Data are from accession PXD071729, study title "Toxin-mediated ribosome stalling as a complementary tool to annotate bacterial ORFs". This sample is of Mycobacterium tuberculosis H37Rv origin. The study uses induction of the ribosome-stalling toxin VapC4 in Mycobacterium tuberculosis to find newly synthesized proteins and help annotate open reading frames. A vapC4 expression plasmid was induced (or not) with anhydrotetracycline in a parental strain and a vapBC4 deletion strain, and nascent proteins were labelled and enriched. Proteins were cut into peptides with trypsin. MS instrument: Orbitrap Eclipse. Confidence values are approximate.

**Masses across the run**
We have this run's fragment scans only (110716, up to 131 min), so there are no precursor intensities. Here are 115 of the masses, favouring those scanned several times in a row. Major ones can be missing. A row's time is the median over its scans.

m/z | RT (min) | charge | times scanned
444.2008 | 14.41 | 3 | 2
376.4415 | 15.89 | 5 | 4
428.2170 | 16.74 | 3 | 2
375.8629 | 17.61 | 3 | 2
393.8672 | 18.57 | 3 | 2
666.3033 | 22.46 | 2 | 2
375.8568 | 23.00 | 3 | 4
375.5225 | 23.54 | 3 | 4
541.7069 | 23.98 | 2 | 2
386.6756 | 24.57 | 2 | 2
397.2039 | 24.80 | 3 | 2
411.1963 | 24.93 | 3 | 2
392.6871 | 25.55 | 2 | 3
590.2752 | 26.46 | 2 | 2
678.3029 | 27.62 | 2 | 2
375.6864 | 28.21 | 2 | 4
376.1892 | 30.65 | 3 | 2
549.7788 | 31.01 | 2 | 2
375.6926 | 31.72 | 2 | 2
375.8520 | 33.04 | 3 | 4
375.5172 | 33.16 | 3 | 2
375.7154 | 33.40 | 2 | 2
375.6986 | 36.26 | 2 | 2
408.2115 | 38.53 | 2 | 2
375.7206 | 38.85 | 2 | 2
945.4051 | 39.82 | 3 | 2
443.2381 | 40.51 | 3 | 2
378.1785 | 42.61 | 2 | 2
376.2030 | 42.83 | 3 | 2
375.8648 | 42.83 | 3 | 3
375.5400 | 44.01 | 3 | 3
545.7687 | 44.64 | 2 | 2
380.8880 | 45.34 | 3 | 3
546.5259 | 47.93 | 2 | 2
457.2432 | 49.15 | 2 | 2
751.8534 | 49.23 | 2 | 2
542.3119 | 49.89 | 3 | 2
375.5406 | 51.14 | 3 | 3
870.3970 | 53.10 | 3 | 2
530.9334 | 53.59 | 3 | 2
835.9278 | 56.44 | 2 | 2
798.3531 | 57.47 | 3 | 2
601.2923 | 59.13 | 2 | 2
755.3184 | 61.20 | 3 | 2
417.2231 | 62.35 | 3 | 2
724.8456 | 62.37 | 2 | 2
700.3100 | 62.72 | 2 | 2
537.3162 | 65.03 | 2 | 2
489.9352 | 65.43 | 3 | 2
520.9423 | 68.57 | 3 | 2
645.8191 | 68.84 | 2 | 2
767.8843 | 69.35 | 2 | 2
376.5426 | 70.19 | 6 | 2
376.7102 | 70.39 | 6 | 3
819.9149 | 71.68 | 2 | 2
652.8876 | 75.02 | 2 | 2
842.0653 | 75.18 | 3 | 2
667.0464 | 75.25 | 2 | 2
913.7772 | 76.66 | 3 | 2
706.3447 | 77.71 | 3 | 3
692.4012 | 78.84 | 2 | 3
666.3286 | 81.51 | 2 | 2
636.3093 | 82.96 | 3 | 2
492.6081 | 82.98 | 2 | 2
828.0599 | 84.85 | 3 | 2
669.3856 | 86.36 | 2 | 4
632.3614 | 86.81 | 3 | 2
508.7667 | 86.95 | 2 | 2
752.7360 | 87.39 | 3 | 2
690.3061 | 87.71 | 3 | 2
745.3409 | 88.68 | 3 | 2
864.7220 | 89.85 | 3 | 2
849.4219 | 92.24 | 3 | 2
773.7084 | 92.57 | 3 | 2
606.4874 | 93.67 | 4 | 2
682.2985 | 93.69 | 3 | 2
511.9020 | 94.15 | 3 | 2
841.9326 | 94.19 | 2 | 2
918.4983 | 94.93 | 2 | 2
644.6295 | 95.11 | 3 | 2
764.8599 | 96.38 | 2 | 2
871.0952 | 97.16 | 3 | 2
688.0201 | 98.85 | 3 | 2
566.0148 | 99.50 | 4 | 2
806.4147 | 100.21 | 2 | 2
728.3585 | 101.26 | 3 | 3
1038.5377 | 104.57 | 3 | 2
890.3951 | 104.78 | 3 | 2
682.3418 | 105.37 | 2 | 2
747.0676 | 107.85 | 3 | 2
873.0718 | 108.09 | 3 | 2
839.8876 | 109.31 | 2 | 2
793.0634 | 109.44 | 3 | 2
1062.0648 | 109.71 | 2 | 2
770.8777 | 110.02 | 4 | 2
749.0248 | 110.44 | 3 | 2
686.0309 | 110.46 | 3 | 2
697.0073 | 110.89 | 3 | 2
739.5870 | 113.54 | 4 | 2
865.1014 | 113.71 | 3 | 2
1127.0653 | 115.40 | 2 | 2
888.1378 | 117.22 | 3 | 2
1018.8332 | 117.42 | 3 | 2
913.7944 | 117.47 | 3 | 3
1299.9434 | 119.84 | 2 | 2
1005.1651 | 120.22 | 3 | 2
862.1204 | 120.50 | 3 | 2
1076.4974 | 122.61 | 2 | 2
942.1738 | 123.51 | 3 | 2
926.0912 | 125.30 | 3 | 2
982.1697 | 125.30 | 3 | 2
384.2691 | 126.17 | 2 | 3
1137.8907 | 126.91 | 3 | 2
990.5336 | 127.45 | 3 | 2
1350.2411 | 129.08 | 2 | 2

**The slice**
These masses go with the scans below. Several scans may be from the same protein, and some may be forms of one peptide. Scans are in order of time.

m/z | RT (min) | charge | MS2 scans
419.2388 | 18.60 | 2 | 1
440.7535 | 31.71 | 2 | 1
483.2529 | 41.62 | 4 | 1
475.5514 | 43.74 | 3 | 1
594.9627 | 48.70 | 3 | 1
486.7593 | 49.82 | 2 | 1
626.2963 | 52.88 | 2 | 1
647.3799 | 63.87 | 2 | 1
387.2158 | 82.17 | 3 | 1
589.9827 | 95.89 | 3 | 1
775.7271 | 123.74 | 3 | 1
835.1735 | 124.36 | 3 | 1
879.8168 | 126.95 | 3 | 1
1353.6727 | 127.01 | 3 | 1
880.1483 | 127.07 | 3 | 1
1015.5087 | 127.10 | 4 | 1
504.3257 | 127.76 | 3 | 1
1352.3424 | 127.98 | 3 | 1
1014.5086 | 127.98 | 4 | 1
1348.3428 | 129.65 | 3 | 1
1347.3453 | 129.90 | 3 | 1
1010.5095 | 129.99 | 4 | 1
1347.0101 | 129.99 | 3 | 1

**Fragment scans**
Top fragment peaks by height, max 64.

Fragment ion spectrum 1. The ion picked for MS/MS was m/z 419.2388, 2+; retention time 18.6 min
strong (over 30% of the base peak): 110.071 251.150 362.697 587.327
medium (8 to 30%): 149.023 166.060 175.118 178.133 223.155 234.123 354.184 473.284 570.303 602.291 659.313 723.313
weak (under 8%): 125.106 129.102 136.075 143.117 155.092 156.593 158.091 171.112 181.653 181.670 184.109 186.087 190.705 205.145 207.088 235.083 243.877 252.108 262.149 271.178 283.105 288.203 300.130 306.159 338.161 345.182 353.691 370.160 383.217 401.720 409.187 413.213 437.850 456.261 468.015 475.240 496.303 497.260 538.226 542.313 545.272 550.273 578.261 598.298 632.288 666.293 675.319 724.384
Proposed peptide: LHNGQIR (moderate)
Peaks accounted for: immonium H at 110.071; y1-NH3 at 158.091; y1 at 175.118; int. GQ at 186.087; a2 at 223.155; b2 at 251.150; int. HN at 252.108; y2-NH3 at 271.178; y2 at 288.203; int. NGQ at 300.130; y6-NH3 2+ at 354.184; y6 2+ at 362.697; int. NGQI at 413.213; y4-NH3 at 456.261; y4 at 473.284; b5 at 550.273; y5-NH3 at 570.303; y5 at 587.327; y6 at 724.384

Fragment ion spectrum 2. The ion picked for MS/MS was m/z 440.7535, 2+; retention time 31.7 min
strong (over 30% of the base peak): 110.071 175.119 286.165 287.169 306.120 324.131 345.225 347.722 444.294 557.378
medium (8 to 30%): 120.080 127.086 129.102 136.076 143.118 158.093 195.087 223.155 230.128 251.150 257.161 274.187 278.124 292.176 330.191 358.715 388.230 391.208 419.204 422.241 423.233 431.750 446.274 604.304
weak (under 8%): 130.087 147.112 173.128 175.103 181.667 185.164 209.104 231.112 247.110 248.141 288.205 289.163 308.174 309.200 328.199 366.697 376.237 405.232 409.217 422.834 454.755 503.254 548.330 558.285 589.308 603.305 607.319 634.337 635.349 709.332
Proposed peptide: EGHLVAVR (very high)
Peaks accounted for: immonium H at 110.071; y1-NH3 at 158.093; y1 at 175.119; int. GH at 195.087; int. HL-CO at 223.155; int. HL at 251.150; y2-NH3 at 257.161; y2 at 274.187; b3-H2O at 306.120; int. GHL at 308.174; b3 at 324.131; y3-NH3 at 328.199; y3 at 345.225; y6 2+ at 347.722; b4-H2O at 419.204; prec-H2O 2+ at 431.750; y4 at 444.294; y5 at 557.378; b6-H2O at 589.308; b6 at 607.319

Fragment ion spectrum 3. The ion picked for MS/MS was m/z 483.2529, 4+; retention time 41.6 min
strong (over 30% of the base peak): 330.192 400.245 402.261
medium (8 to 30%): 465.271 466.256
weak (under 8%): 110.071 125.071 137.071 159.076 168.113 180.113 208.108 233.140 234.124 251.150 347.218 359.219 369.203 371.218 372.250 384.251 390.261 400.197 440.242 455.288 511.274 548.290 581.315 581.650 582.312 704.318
Proposed peptide: DAVSNARPVDALHAHQAR with an M+2 precursor (low)
Peaks accounted for: immonium H at 110.071; a2 at 159.076; y4 at 511.274; y15 3+ at 548.290; y16 3+ at 581.315; y16 3+ 13C at 581.650; y5 at 582.312

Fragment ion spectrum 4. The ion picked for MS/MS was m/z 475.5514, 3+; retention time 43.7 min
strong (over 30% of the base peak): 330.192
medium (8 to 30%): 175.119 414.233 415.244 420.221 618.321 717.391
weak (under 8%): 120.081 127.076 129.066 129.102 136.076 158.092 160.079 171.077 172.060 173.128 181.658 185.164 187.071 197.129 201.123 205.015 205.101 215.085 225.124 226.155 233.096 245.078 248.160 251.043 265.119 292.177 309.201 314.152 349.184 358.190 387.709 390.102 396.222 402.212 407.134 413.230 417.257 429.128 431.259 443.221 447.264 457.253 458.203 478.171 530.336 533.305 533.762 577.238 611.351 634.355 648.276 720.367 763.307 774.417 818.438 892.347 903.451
Proposed peptide: DGHD[-18.0106]AVADEIASSR (low); D[-18.0106]GHDAVADEIASSR (low)
Same sequence; the site is what is uncertain.
Peaks accounted for under the best match: y1-NH3 at 158.092; y1 at 175.119; y3 at 349.184; y4-H2O at 402.212; b4 at 407.134; y4 at 420.221; b5 at 478.171; y5 at 533.305; b6 at 577.238; b7 at 648.276; b8 at 763.307; b9 at 892.347

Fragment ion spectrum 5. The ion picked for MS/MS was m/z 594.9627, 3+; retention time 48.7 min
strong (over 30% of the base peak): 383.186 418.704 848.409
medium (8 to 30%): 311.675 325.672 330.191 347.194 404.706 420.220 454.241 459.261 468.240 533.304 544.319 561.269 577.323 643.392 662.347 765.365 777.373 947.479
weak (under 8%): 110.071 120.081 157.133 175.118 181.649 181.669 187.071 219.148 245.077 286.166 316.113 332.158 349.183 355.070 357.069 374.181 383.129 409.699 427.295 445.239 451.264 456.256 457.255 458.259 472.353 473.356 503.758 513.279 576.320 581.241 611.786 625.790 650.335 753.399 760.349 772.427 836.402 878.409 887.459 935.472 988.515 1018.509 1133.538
Proposed peptide: ALRDGHDAVADEIASSR (very high)
Peaks accounted for: immonium H at 110.071; a2 at 157.133; y1 at 175.118; int. DA at 187.071; int. DE at 245.077; int. ADE at 316.113; b6 2+ at 325.672; y3-NH3 at 332.158; y3 at 349.183; b7-H2O 2+ at 374.181; b7 2+ at 383.186; b8-H2O 2+ at 409.699; b8 2+ at 418.704; y4 at 420.220; b4 at 456.256; b9 2+ at 468.240; b10 2+ at 503.758; b5 at 513.279; y5 at 533.304; b11 2+ at 561.269; b12 2+ at 625.790; b6 at 650.335; y6 at 662.347; y7-NH3 at 760.349; b7 at 765.365; y7 at 777.373; b8 at 836.402; y8 at 848.409; b9 at 935.472; y9 at 947.479; y10 at 1018.509; y11 at 1133.538

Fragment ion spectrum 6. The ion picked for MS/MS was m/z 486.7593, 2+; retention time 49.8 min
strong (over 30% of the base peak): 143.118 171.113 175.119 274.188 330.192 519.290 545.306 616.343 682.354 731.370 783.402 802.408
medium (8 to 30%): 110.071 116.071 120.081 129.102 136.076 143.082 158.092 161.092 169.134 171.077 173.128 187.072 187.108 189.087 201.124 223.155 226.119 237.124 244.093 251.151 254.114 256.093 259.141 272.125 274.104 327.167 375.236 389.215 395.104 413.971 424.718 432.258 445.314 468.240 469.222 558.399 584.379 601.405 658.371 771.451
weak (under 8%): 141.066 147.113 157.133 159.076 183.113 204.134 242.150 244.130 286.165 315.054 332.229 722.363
Proposed peptide: GLADAGVDVR (very high)
Peaks accounted for: a2 at 143.118; y1-NH3 at 158.092; b2 at 171.113; y1 at 175.119; b3 at 242.150; int. DAG at 244.093; int. GVD at 272.125; y2 at 274.188; y3 at 389.215; y5 at 545.306; y6 at 616.343; y7 at 731.370; y8 at 802.408

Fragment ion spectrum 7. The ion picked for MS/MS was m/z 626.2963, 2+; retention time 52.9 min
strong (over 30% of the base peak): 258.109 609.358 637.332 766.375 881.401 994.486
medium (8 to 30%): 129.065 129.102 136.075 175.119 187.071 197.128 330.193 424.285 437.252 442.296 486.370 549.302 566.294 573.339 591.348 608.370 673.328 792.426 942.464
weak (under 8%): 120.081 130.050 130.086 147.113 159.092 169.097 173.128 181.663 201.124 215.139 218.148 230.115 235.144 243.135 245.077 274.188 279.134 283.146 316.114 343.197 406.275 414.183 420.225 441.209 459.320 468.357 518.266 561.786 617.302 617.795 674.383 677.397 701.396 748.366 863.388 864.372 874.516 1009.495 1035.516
Proposed peptide: AGEIDEAEYVR (very high)
Peaks accounted for: b2 at 129.065; immonium Y at 136.075; y1 at 175.119; int. GE at 187.071; int. EI-CO at 215.139; a3 at 230.115; int. EI at 243.135; int. DE at 245.077; b3 at 258.109; y2 at 274.188; int. DEA at 316.114; y3-NH3 at 420.225; y3 at 437.252; y7 2+ at 441.209; y4 at 566.294; y5 at 637.332; y6-H2O at 748.366; y6 at 766.375; y7-H2O at 863.388; y7-NH3 at 864.372; y7 at 881.401; y8 at 994.486

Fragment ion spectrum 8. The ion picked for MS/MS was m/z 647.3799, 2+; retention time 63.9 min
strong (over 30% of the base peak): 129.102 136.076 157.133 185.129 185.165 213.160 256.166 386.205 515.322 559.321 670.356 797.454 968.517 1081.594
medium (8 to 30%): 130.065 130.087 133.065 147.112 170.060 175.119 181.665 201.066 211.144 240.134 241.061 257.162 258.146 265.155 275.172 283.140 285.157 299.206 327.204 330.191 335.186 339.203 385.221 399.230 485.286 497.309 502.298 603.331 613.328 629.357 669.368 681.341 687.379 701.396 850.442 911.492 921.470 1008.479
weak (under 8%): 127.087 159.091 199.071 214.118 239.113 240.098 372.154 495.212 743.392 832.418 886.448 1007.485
Proposed peptide: LVLGNPANPATVK (very high)
Peaks accounted for: y1-H2O at 129.102; y1-NH3 at 130.087; y1 at 147.112; a2 at 185.165; b2 at 213.160; int. NPA at 283.140; int. LGN at 285.157; y8 2+ at 399.230; b5 at 497.309; y5 at 515.322; y6 at 629.357; y8 at 797.454; y9 at 911.492; y10 at 968.517; y11 at 1081.594

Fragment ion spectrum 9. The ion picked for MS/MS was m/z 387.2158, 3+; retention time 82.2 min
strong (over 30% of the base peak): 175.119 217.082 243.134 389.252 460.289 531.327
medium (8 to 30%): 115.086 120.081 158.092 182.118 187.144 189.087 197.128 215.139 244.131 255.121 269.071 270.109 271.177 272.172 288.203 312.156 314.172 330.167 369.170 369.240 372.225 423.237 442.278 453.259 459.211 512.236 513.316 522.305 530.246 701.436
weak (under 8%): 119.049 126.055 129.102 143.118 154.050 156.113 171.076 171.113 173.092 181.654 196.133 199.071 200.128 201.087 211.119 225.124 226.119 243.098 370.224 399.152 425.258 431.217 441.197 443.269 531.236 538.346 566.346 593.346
Proposed peptide: SELEAVAATLR (very high)
Peaks accounted for: int. AV-CO at 143.118; y1-NH3 at 158.092; int. AV at 171.113; int. AT at 173.092; y1 at 175.119; int. TL-CO at 187.144; a2 at 189.087; int. TL-H2O at 197.128; b2-H2O at 199.071; int. EA at 201.087; int. TL at 215.139; b2 at 217.082; int. EL-H2O at 225.124; int. AAT-H2O at 226.119; int. EL at 243.134; int. AAT at 244.131; y2-NH3 at 271.177; y2 at 288.203; b3-H2O at 312.156; int. LEA at 314.172; b3 at 330.167; y3-NH3 at 372.225; y3 at 389.252; a4 at 431.217; b4-H2O at 441.197; y4-H2O at 442.278; b4 at 459.211; y4 at 460.289; b5-H2O at 512.236; y5-H2O at 513.316; b5 at 530.246; y5 at 531.327; y7 at 701.436
Further peaks fit a co-eluting peptide: ARPQLAVTFR (3+), giving y3 at 423.237; b4 at 453.259; y4 at 522.305; b5 at 566.346; y5 at 593.346

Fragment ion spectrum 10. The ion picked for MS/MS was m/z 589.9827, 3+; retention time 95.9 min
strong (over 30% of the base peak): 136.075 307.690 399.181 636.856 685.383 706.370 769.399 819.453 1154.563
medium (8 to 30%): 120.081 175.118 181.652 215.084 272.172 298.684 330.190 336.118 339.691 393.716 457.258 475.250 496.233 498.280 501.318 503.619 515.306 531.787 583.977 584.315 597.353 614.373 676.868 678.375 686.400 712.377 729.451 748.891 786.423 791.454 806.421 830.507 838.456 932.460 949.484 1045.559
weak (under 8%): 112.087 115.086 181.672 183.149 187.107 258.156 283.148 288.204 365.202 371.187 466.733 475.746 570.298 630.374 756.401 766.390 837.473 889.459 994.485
Proposed peptide: C[+39.9949]VRPPILYGDVSRPR (moderate)
Peaks accounted for: immonium R-NH3 at 112.087; immonium Y at 136.075; y1 at 175.118; int. VS at 187.107; a2 at 215.084; y4 2+ at 258.156; y2 at 272.172; y5-H2O 2+ at 298.684; y5 2+ at 307.690; int. YGD at 336.118; y6 2+ at 365.202; a3 at 371.187; y7 2+ at 393.716; b3 at 399.181; y12 3+ at 457.258; y8-NH3 2+ at 466.733; y8 2+ at 475.250; b4 at 496.233; y4-NH3 at 498.280; y4 at 515.306; y9 2+ at 531.787; prec-H2O 3+ at 583.977; prec-H2O 3+ 13C at 584.315; y5-NH3 at 597.353; y5 at 614.373; y11 2+ at 636.856; y12-NH3 2+ at 676.868; a6 at 678.375; y12 2+ at 685.383; b6 at 706.370; y6-NH3 at 712.377; b13 2+ at 748.891; y7-NH3 at 769.399; y7 at 786.423; a7 at 791.454; b7 at 819.453; y8-NH3 at 932.460; y8 at 949.484; b10 at 1154.563

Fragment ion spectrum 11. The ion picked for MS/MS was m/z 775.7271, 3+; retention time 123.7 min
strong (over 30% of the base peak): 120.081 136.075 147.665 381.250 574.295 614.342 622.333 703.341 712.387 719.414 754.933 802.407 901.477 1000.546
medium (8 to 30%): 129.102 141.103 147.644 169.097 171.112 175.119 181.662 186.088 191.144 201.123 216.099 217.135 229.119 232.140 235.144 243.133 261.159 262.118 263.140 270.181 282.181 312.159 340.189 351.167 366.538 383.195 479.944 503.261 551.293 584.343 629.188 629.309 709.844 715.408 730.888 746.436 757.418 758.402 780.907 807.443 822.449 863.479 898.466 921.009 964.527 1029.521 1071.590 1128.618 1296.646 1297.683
Proposed peptide: TNVPELMIMPFTESLAFGATR (moderate)
Peaks accounted for: immonium F at 120.081; y1 at 175.119; b2 at 216.099; y5 at 551.293; y6 at 622.333; y8 at 822.449; b8 at 898.466; b9 at 1029.521; y12 at 1296.646

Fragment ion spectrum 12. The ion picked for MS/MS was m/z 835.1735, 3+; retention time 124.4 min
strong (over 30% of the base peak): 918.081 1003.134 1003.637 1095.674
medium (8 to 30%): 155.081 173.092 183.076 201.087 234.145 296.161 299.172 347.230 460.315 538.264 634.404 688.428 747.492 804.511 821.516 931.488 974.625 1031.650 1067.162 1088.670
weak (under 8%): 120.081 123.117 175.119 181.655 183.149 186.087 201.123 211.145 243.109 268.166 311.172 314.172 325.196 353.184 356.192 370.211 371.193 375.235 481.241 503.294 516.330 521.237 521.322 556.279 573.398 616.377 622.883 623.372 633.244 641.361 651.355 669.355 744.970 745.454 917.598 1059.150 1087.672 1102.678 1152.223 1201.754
Proposed peptide: EALGQGIPARPVIIGPITFLLLSK (very high)
Peaks accounted for: immonium F at 120.081; int. GP at 155.081; a2 at 173.092; b2-H2O at 183.076; int. IP-CO at 183.149; int. GQ at 186.087; b2 at 201.087; int. LS at 201.123; int. IP at 211.145; y2 at 234.145; int. GQG at 243.109; int. GIP at 268.166; b3-H2O at 296.161; int. LGQ at 299.172; b3 at 314.172; y3 at 347.230; b4-H2O at 353.184; int. LGQG at 356.192; int. ALGQ at 370.211; b4 at 371.193; y4 at 460.315; b5-H2O at 481.241; y9 2+ at 516.330; int. PARPV at 521.322; b6-H2O at 538.264; b6 at 556.279; y5 at 573.398; int. PARPVI at 634.404; a7 at 641.361; b7-H2O at 651.355; b7 at 669.355; y7 at 821.516; y17 2+ at 918.081; y18 2+ at 974.625; y19 2+ at 1003.134; y19 2+ 13C at 1003.637; y9 at 1031.650; y20 2+ at 1067.162; y10 at 1088.670; y21 2+ at 1095.674; y22 2+ at 1152.223; y11 at 1201.754

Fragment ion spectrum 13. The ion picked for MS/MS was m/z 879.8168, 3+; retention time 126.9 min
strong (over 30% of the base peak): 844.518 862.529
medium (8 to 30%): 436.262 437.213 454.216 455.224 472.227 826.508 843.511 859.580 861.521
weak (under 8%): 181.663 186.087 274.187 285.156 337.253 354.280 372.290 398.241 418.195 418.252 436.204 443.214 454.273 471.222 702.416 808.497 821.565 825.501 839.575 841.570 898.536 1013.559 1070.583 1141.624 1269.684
Proposed peptide: GQVLITAAELAGMIQAGDPVSILDVR (high)
Peaks accounted for: b2 at 186.087; y2 at 274.187; b3 at 285.156; b4 at 398.241; y6 at 702.416; y8 at 898.536; y9 at 1013.559; y10 at 1070.583; y11 at 1141.624; y12 at 1269.684

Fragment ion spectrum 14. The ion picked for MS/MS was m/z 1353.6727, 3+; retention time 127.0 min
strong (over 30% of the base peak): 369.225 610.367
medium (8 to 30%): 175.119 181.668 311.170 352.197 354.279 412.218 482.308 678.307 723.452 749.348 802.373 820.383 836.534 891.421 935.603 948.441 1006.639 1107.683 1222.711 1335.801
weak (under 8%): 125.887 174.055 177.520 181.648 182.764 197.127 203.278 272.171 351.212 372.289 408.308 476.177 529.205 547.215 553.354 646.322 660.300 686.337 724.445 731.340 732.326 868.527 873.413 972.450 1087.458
Proposed peptide: DTW[+3.9949]SALAAAGLDSVPVNTFSYYDQM[+15.9949]LDTAVLLGALPPR (very low)
Peaks accounted for: y1 at 175.119; int. VP at 197.127; y2 at 272.171; int. PVN at 311.170; y3-H2O at 351.212; y3-NH3 at 352.197; y3 at 369.225; int. PVNT at 412.218; b4-H2O at 476.177; y4 at 482.308; b5-H2O at 547.215; y6 at 610.367; int. PVNTFS at 646.322; b6-H2O at 660.300; b6 at 678.307; y7 at 723.452; b7-H2O at 731.340; b7 at 749.348; b8-H2O at 802.373; b8 at 820.383; y8 at 836.534; b9-H2O at 873.413; b9 at 891.421; y9 at 935.603; b10 at 948.441; y10 at 1006.639; y11 at 1107.683; y12 at 1222.711; y13 at 1335.801

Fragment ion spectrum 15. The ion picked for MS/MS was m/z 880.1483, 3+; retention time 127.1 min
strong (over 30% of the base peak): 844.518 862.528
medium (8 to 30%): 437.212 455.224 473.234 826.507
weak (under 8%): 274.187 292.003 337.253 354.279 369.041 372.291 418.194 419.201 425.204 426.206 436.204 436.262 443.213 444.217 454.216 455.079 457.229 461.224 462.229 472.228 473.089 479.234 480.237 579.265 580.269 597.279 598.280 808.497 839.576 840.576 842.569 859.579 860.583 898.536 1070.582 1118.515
Proposed peptide: none found

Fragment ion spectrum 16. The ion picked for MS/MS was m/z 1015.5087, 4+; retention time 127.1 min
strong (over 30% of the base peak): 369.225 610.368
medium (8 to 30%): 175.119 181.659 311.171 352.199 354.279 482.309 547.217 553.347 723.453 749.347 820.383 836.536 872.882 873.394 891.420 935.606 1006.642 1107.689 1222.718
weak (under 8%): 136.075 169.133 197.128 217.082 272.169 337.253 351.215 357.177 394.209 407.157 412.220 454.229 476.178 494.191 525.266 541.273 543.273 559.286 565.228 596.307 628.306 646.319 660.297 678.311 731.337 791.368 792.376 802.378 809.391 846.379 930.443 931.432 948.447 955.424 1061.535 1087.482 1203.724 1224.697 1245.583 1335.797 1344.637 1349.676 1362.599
Proposed peptide: DTW[+3.9949]SALAAAGLDSVPVNTFSYYDQM[+15.9949]LDTAVLLGALPPR (high)
Peaks accounted for: immonium Y at 136.075; int. VP-CO at 169.133; y1 at 175.119; int. VP at 197.128; b2 at 217.082; y2 at 272.169; int. PVN at 311.171; y3-H2O at 351.215; y3-NH3 at 352.199; int. AGLD at 357.177; y3 at 369.225; b3 at 407.157; int. PVNT at 412.220; b4-H2O at 476.178; y4 at 482.309; b4 at 494.191; b5-H2O at 547.217; y5 at 553.347; int. PVNTF at 559.286; b5 at 565.228; y6 at 610.368; int. PVNTFS at 646.319; b6-H2O at 660.297; b6 at 678.311; y7 at 723.453; b7-H2O at 731.337; b7 at 749.347; b8-H2O at 802.378; b8 at 820.383; y8 at 836.536; b9 at 891.420; y9 at 935.606; b10 at 948.447; y10 at 1006.642; b11 at 1061.535; y11 at 1107.689; y12 at 1222.718; b13-H2O at 1245.583; y13 at 1335.797; b14-H2O at 1344.637

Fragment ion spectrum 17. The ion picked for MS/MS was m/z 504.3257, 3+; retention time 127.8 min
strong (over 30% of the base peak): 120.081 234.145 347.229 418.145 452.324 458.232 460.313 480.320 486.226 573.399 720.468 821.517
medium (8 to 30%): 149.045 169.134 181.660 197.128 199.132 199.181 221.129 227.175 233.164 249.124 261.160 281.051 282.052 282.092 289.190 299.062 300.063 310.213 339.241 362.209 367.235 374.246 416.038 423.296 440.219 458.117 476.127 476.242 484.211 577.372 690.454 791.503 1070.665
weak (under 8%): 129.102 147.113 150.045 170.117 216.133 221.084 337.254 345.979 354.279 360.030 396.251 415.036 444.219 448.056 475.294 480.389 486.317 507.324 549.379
Against scan 12, this peptide measures about 992.54 Da lighter. Shared peaks include that scan's y2, y3, y4, y5 and y7.
Proposed peptide: PVIIGPITFLLLSK (very high)
Peaks accounted for: immonium F at 120.081; y1-H2O at 129.102; y1 at 147.113; a2 at 169.134; b2 at 197.128; y2-H2O at 216.133; y2 at 234.145; b3 at 310.213; y3 at 347.229; int. ITF at 362.209; int. FLL at 374.246; b4 at 423.296; a5 at 452.324; y4 at 460.313; int. ITFL at 475.294; b5 at 480.320; y9-H2O 2+ at 507.324; a6 at 549.379; y5 at 573.399; b6 at 577.372; b7 at 690.454; y6 at 720.468; b8 at 791.503; y7 at 821.517; y10-H2O at 1070.665

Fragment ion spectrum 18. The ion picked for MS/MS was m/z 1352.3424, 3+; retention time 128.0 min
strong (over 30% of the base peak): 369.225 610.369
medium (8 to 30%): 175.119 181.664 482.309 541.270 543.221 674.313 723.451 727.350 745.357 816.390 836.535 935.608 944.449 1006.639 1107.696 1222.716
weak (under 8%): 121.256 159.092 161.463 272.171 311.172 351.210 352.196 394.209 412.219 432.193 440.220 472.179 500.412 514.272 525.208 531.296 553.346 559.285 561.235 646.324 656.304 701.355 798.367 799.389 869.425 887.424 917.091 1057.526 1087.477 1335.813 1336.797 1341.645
Relative to scan 16, the neutral mass is about 4.00 Da lighter. Shared peaks include scan 16's y6, y7, y8, y9, y10, y11, y12 and y13. Shifted by that mass: that scan's b5 to 561.235, b6 to 674.313, b7 to 745.357, b8 to 816.390, b9 to 887.424.
Proposed peptide: DTWSALAAAGLDSVPVNTFSYYDQM[+15.9949]LDTAVLLGALPPR (very high)
Peaks accounted for: immonium W at 159.092; y1 at 175.119; y2 at 272.171; int. PVN at 311.172; y3-NH3 at 352.196; y3 at 369.225; int. PVNT at 412.219; b4-H2O at 472.179; y4 at 482.309; b5-H2O at 543.221; y5 at 553.346; int. PVNTF at 559.285; b5 at 561.235; y6 at 610.369; a6 at 646.324; b6-H2O at 656.304; b6 at 674.313; y7 at 723.451; b7-H2O at 727.350; b7 at 745.357; b8-H2O at 798.367; b8 at 816.390; y8 at 836.535; b9-H2O at 869.425; b9 at 887.424; y9 at 935.608; b10 at 944.449; y10 at 1006.639; b11 at 1057.526; y11 at 1107.696; y12 at 1222.716; y13 at 1335.813

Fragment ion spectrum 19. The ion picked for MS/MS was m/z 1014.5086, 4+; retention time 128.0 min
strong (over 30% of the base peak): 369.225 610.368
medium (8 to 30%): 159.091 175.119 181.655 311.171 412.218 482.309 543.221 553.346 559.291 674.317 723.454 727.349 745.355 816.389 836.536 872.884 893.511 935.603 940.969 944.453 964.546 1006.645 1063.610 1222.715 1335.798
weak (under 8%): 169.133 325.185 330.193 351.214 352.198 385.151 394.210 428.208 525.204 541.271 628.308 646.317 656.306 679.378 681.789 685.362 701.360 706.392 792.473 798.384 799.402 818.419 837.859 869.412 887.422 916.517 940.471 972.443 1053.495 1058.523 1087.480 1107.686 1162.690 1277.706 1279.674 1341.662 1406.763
Same neutral mass as scan 18, in a different charge state and at about the same time. Recurring here: that scan's y6, y7, y8, y9, y10, y11, y12 and y13.
Proposed peptide: DTWSALAAAGLDSVPVNTFSYYDQM[+15.9949]LDTAVLLGALPPR (high)
Peaks accounted for: immonium W at 159.091; y1 at 175.119; int. PVN at 311.171; y3-H2O at 351.214; y3-NH3 at 352.198; y3 at 369.225; b3-H2O at 385.151; int. PVNT at 412.218; y4 at 482.309; b5-H2O at 543.221; y5 at 553.346; int. PVNTF at 559.291; y6 at 610.368; a6 at 646.317; b6-H2O at 656.306; b6 at 674.317; y7 at 723.454; b7-H2O at 727.349; b7 at 745.355; b8-H2O at 798.384; b8 at 816.389; y8 at 836.536; b9-H2O at 869.412; b9 at 887.422; y9 at 935.603; b10 at 944.453; y10 at 1006.645; y11 at 1107.686; y12 at 1222.715; y13 at 1335.798

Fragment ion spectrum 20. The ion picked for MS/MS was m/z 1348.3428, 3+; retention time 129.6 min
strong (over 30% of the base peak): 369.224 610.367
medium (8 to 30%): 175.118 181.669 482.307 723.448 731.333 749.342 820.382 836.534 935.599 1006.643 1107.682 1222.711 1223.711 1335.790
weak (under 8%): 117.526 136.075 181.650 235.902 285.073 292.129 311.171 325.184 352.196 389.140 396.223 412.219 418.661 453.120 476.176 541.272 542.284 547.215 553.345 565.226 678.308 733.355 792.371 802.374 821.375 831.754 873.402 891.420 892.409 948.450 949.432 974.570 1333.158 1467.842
Proposed peptide: DTW[+3.9949]SALAAAGLDSVPVNTFSYYDQMLDTAVLLGALPPR (low)
Peaks accounted for: immonium Y at 136.075; y1 at 175.118; int. TW[+3.9949] at 292.129; int. PVN at 311.171; y3-NH3 at 352.196; y3 at 369.224; b3-H2O at 389.140; int. PVNT at 412.219; b4-H2O at 476.176; y4 at 482.307; b5-H2O at 547.215; y5 at 553.345; b5 at 565.226; y6 at 610.367; b6 at 678.308; y7 at 723.448; b7-H2O at 731.333; b7 at 749.342; b8-H2O at 802.374; b8 at 820.382; y8 at 836.534; b9-H2O at 873.402; b9 at 891.420; y9 at 935.599; b10 at 948.450; y10 at 1006.643; y11 at 1107.682; y12 at 1222.711; y12 13C at 1223.711; y13 at 1335.790

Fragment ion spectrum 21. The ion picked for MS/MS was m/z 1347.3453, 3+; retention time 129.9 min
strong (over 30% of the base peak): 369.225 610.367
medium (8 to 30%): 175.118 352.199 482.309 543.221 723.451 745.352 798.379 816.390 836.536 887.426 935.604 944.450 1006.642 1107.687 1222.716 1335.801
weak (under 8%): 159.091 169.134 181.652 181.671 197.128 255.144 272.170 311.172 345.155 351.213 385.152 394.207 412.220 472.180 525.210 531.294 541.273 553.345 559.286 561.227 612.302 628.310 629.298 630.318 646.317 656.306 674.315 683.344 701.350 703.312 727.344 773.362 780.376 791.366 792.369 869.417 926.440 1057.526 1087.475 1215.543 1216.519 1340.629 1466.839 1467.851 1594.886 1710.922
Proposed peptide: DTWSALAAAGLDSVPVNTFSYYDQMLDTAVLLGALPPR with an M+1 precursor (very high)
Peaks accounted for: immonium W at 159.091; int. VP-CO at 169.134; y1 at 175.118; int. VP at 197.128; y2-NH3 at 255.144; y2 at 272.170; int. PVN at 311.172; int. WSA at 345.155; y3-H2O at 351.213; y3-NH3 at 352.199; y3 at 369.225; b3-H2O at 385.152; int. PVNT at 412.220; b4-H2O at 472.180; y4 at 482.309; b5-H2O at 543.221; y5 at 553.345; int. PVNTF at 559.286; b5 at 561.227; y6 at 610.367; a6 at 646.317; b6-H2O at 656.306; b6 at 674.315; y7 at 723.451; b7-H2O at 727.344; b7 at 745.352; b8-H2O at 798.379; b8 at 816.390; y8 at 836.536; b9-H2O at 869.417; b9 at 887.426; b10-H2O at 926.440; y9 at 935.604; b10 at 944.450; y10 at 1006.642; b11 at 1057.526; y11 at 1107.687; y12 at 1222.716; y13 at 1335.801; y14 at 1466.839; y14 13C at 1467.851; y15 at 1594.886

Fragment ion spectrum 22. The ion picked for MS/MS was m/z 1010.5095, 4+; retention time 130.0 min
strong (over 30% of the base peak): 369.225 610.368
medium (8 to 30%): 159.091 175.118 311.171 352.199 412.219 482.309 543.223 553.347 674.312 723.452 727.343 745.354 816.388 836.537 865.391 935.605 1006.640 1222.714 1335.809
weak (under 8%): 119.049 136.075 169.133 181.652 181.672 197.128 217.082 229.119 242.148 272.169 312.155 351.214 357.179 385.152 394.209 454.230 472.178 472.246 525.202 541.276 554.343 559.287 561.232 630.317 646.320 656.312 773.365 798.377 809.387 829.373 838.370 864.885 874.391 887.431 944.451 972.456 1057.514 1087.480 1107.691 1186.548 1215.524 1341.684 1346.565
Relative to scan 19, the neutral mass is about 16.00 Da lighter. The peaks in common include scan 19's y6, y7, y8, y9, y10, y11, y12 and y13.
Proposed peptide: DTWSALAAAGLDSVPVNTFSYYDQMLDTAVLLGALPPR (very high)
Peaks accounted for: immonium Y at 136.075; immonium W at 159.091; int. VP-CO at 169.133; y1 at 175.118; int. VP at 197.128; b2 at 217.082; int. LD at 229.119; int. AGL at 242.148; y2 at 272.169; int. PVN at 311.171; y3-H2O at 351.214; y3-NH3 at 352.199; int. AGLD at 357.179; y3 at 369.225; b3-H2O at 385.152; int. PVNT at 412.219; b4-H2O at 472.178; y4 at 482.309; b5-H2O at 543.223; y5 at 553.347; y11 2+ at 554.343; int. PVNTF at 559.287; b5 at 561.232; y6 at 610.368; a6 at 646.320; b6-H2O at 656.312; b6 at 674.312; y7 at 723.452; b7-H2O at 727.343; b7 at 745.354; b8-H2O at 798.377; b8 at 816.388; y8 at 836.537; b9 at 887.431; y9 at 935.605; b10 at 944.451; y10 at 1006.640; y11 at 1107.691; y12 at 1222.714; y13 at 1335.809

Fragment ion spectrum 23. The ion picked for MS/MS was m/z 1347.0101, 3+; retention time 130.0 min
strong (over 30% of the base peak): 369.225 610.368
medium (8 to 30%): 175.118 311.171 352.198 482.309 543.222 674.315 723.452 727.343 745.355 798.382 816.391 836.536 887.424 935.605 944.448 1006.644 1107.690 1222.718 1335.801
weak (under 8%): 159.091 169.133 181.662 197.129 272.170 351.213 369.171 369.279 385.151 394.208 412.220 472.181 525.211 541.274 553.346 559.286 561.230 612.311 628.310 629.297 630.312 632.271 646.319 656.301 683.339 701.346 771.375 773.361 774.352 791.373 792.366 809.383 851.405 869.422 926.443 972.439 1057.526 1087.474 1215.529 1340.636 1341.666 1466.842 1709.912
The same neutral mass as scan 22, in a different charge state and at about the same time. The peaks in common include that scan's y6, y7, y8, y9, y10, y11, y12 and y13.
Proposed peptide: DTWSALAAAGLDSVPVNTFSYYDQMLDTAVLLGALPPR (very high)
Peaks accounted for: immonium W at 159.091; int. VP-CO at 169.133; y1 at 175.118; int. VP at 197.129; y2 at 272.170; int. PVN at 311.171; y3-H2O at 351.213; y3-NH3 at 352.198; y3 at 369.225; b3-H2O at 385.151; int. PVNT at 412.220; b4-H2O at 472.181; y4 at 482.309; b5-H2O at 543.222; y5 at 553.346; int. PVNTF at 559.286; b5 at 561.230; y6 at 610.368; a6 at 646.319; b6-H2O at 656.301; b6 at 674.315; y7 at 723.452; b7-H2O at 727.343; b7 at 745.355; b8-H2O at 798.382; b8 at 816.391; y8 at 836.536; b9-H2O at 869.422; b9 at 887.424; b10-H2O at 926.443; y9 at 935.605; b10 at 944.448; y10 at 1006.644; b11 at 1057.526; y11 at 1107.690; y12 at 1222.718; y13 at 1335.801; y14 at 1466.842; y16 at 1709.912

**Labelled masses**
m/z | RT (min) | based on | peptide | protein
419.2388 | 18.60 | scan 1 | LHNGQIR (uncertain) | metE, if the peptide is right
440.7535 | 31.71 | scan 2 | EGHLVAVR | Rv2175c
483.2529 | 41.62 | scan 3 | DAVSNARPVDALHAHQAR with an M+2 precursor (uncertain) | Rv2175c, if the peptide is right
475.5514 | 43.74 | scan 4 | DGHD[-18.0106]AVADEIASSR (site uncertain) | metE
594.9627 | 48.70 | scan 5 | ALRDGHDAVADEIASSR | metE
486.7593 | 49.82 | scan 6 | GLADAGVDVR | lpdB
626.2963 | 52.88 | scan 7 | AGEIDEAEYVR | metE
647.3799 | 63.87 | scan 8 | LVLGNPANPATVK | eccB1
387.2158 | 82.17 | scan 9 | SELEAVAATLR | metE
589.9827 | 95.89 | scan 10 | C[+39.9949]VRPPILYGDVSRPR (uncertain) | metE, if the peptide is right
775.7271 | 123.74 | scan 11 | TNVPELMIMPFTESLAFGATR (uncertain) | amiB2, if the peptide is right
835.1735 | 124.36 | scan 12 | EALGQGIPARPVIIGPITFLLLSK | metE
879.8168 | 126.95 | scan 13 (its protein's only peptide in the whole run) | GQVLITAAELAGMIQAGDPVSILDVR | sseB (rests on one peptide)
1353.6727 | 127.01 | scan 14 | DTW[+3.9949]SALAAAGLDSVPVNTFSYYDQM[+15.9949]LDTAVLLGALPPR (only a guess) | metE, if the peptide is right
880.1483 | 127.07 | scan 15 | unknown | -
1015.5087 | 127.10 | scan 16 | DTW[+3.9949]SALAAAGLDSVPVNTFSYYDQM[+15.9949]LDTAVLLGALPPR | metE
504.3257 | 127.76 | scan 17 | PVIIGPITFLLLSK | metE
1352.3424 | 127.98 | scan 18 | DTWSALAAAGLDSVPVNTFSYYDQM[+15.9949]LDTAVLLGALPPR | metE
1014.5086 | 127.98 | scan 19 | DTWSALAAAGLDSVPVNTFSYYDQM[+15.9949]LDTAVLLGALPPR | metE
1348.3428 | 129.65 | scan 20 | DTW[+3.9949]SALAAAGLDSVPVNTFSYYDQMLDTAVLLGALPPR (only a guess) | metE, if the peptide is right
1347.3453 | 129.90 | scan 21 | DTWSALAAAGLDSVPVNTFSYYDQMLDTAVLLGALPPR with an M+1 precursor | metE
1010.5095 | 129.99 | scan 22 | DTWSALAAAGLDSVPVNTFSYYDQMLDTAVLLGALPPR | metE
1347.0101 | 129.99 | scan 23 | DTWSALAAAGLDSVPVNTFSYYDQMLDTAVLLGALPPR | metE

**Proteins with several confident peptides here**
- Scans 4, 5, 7, 9, 12, 16, 17, 18, 19, 21, 22 and 23: 7 peptides of 5-methyltetrahydropteroyltriglutamate--homocysteine methyltransferase (metE, P9WK07). These scans cover residues 41-51, 53-90, 150-173, 366-382 and 455-465 of its 759 residues. Scans 1, 10, 14 and 20 may belong here too.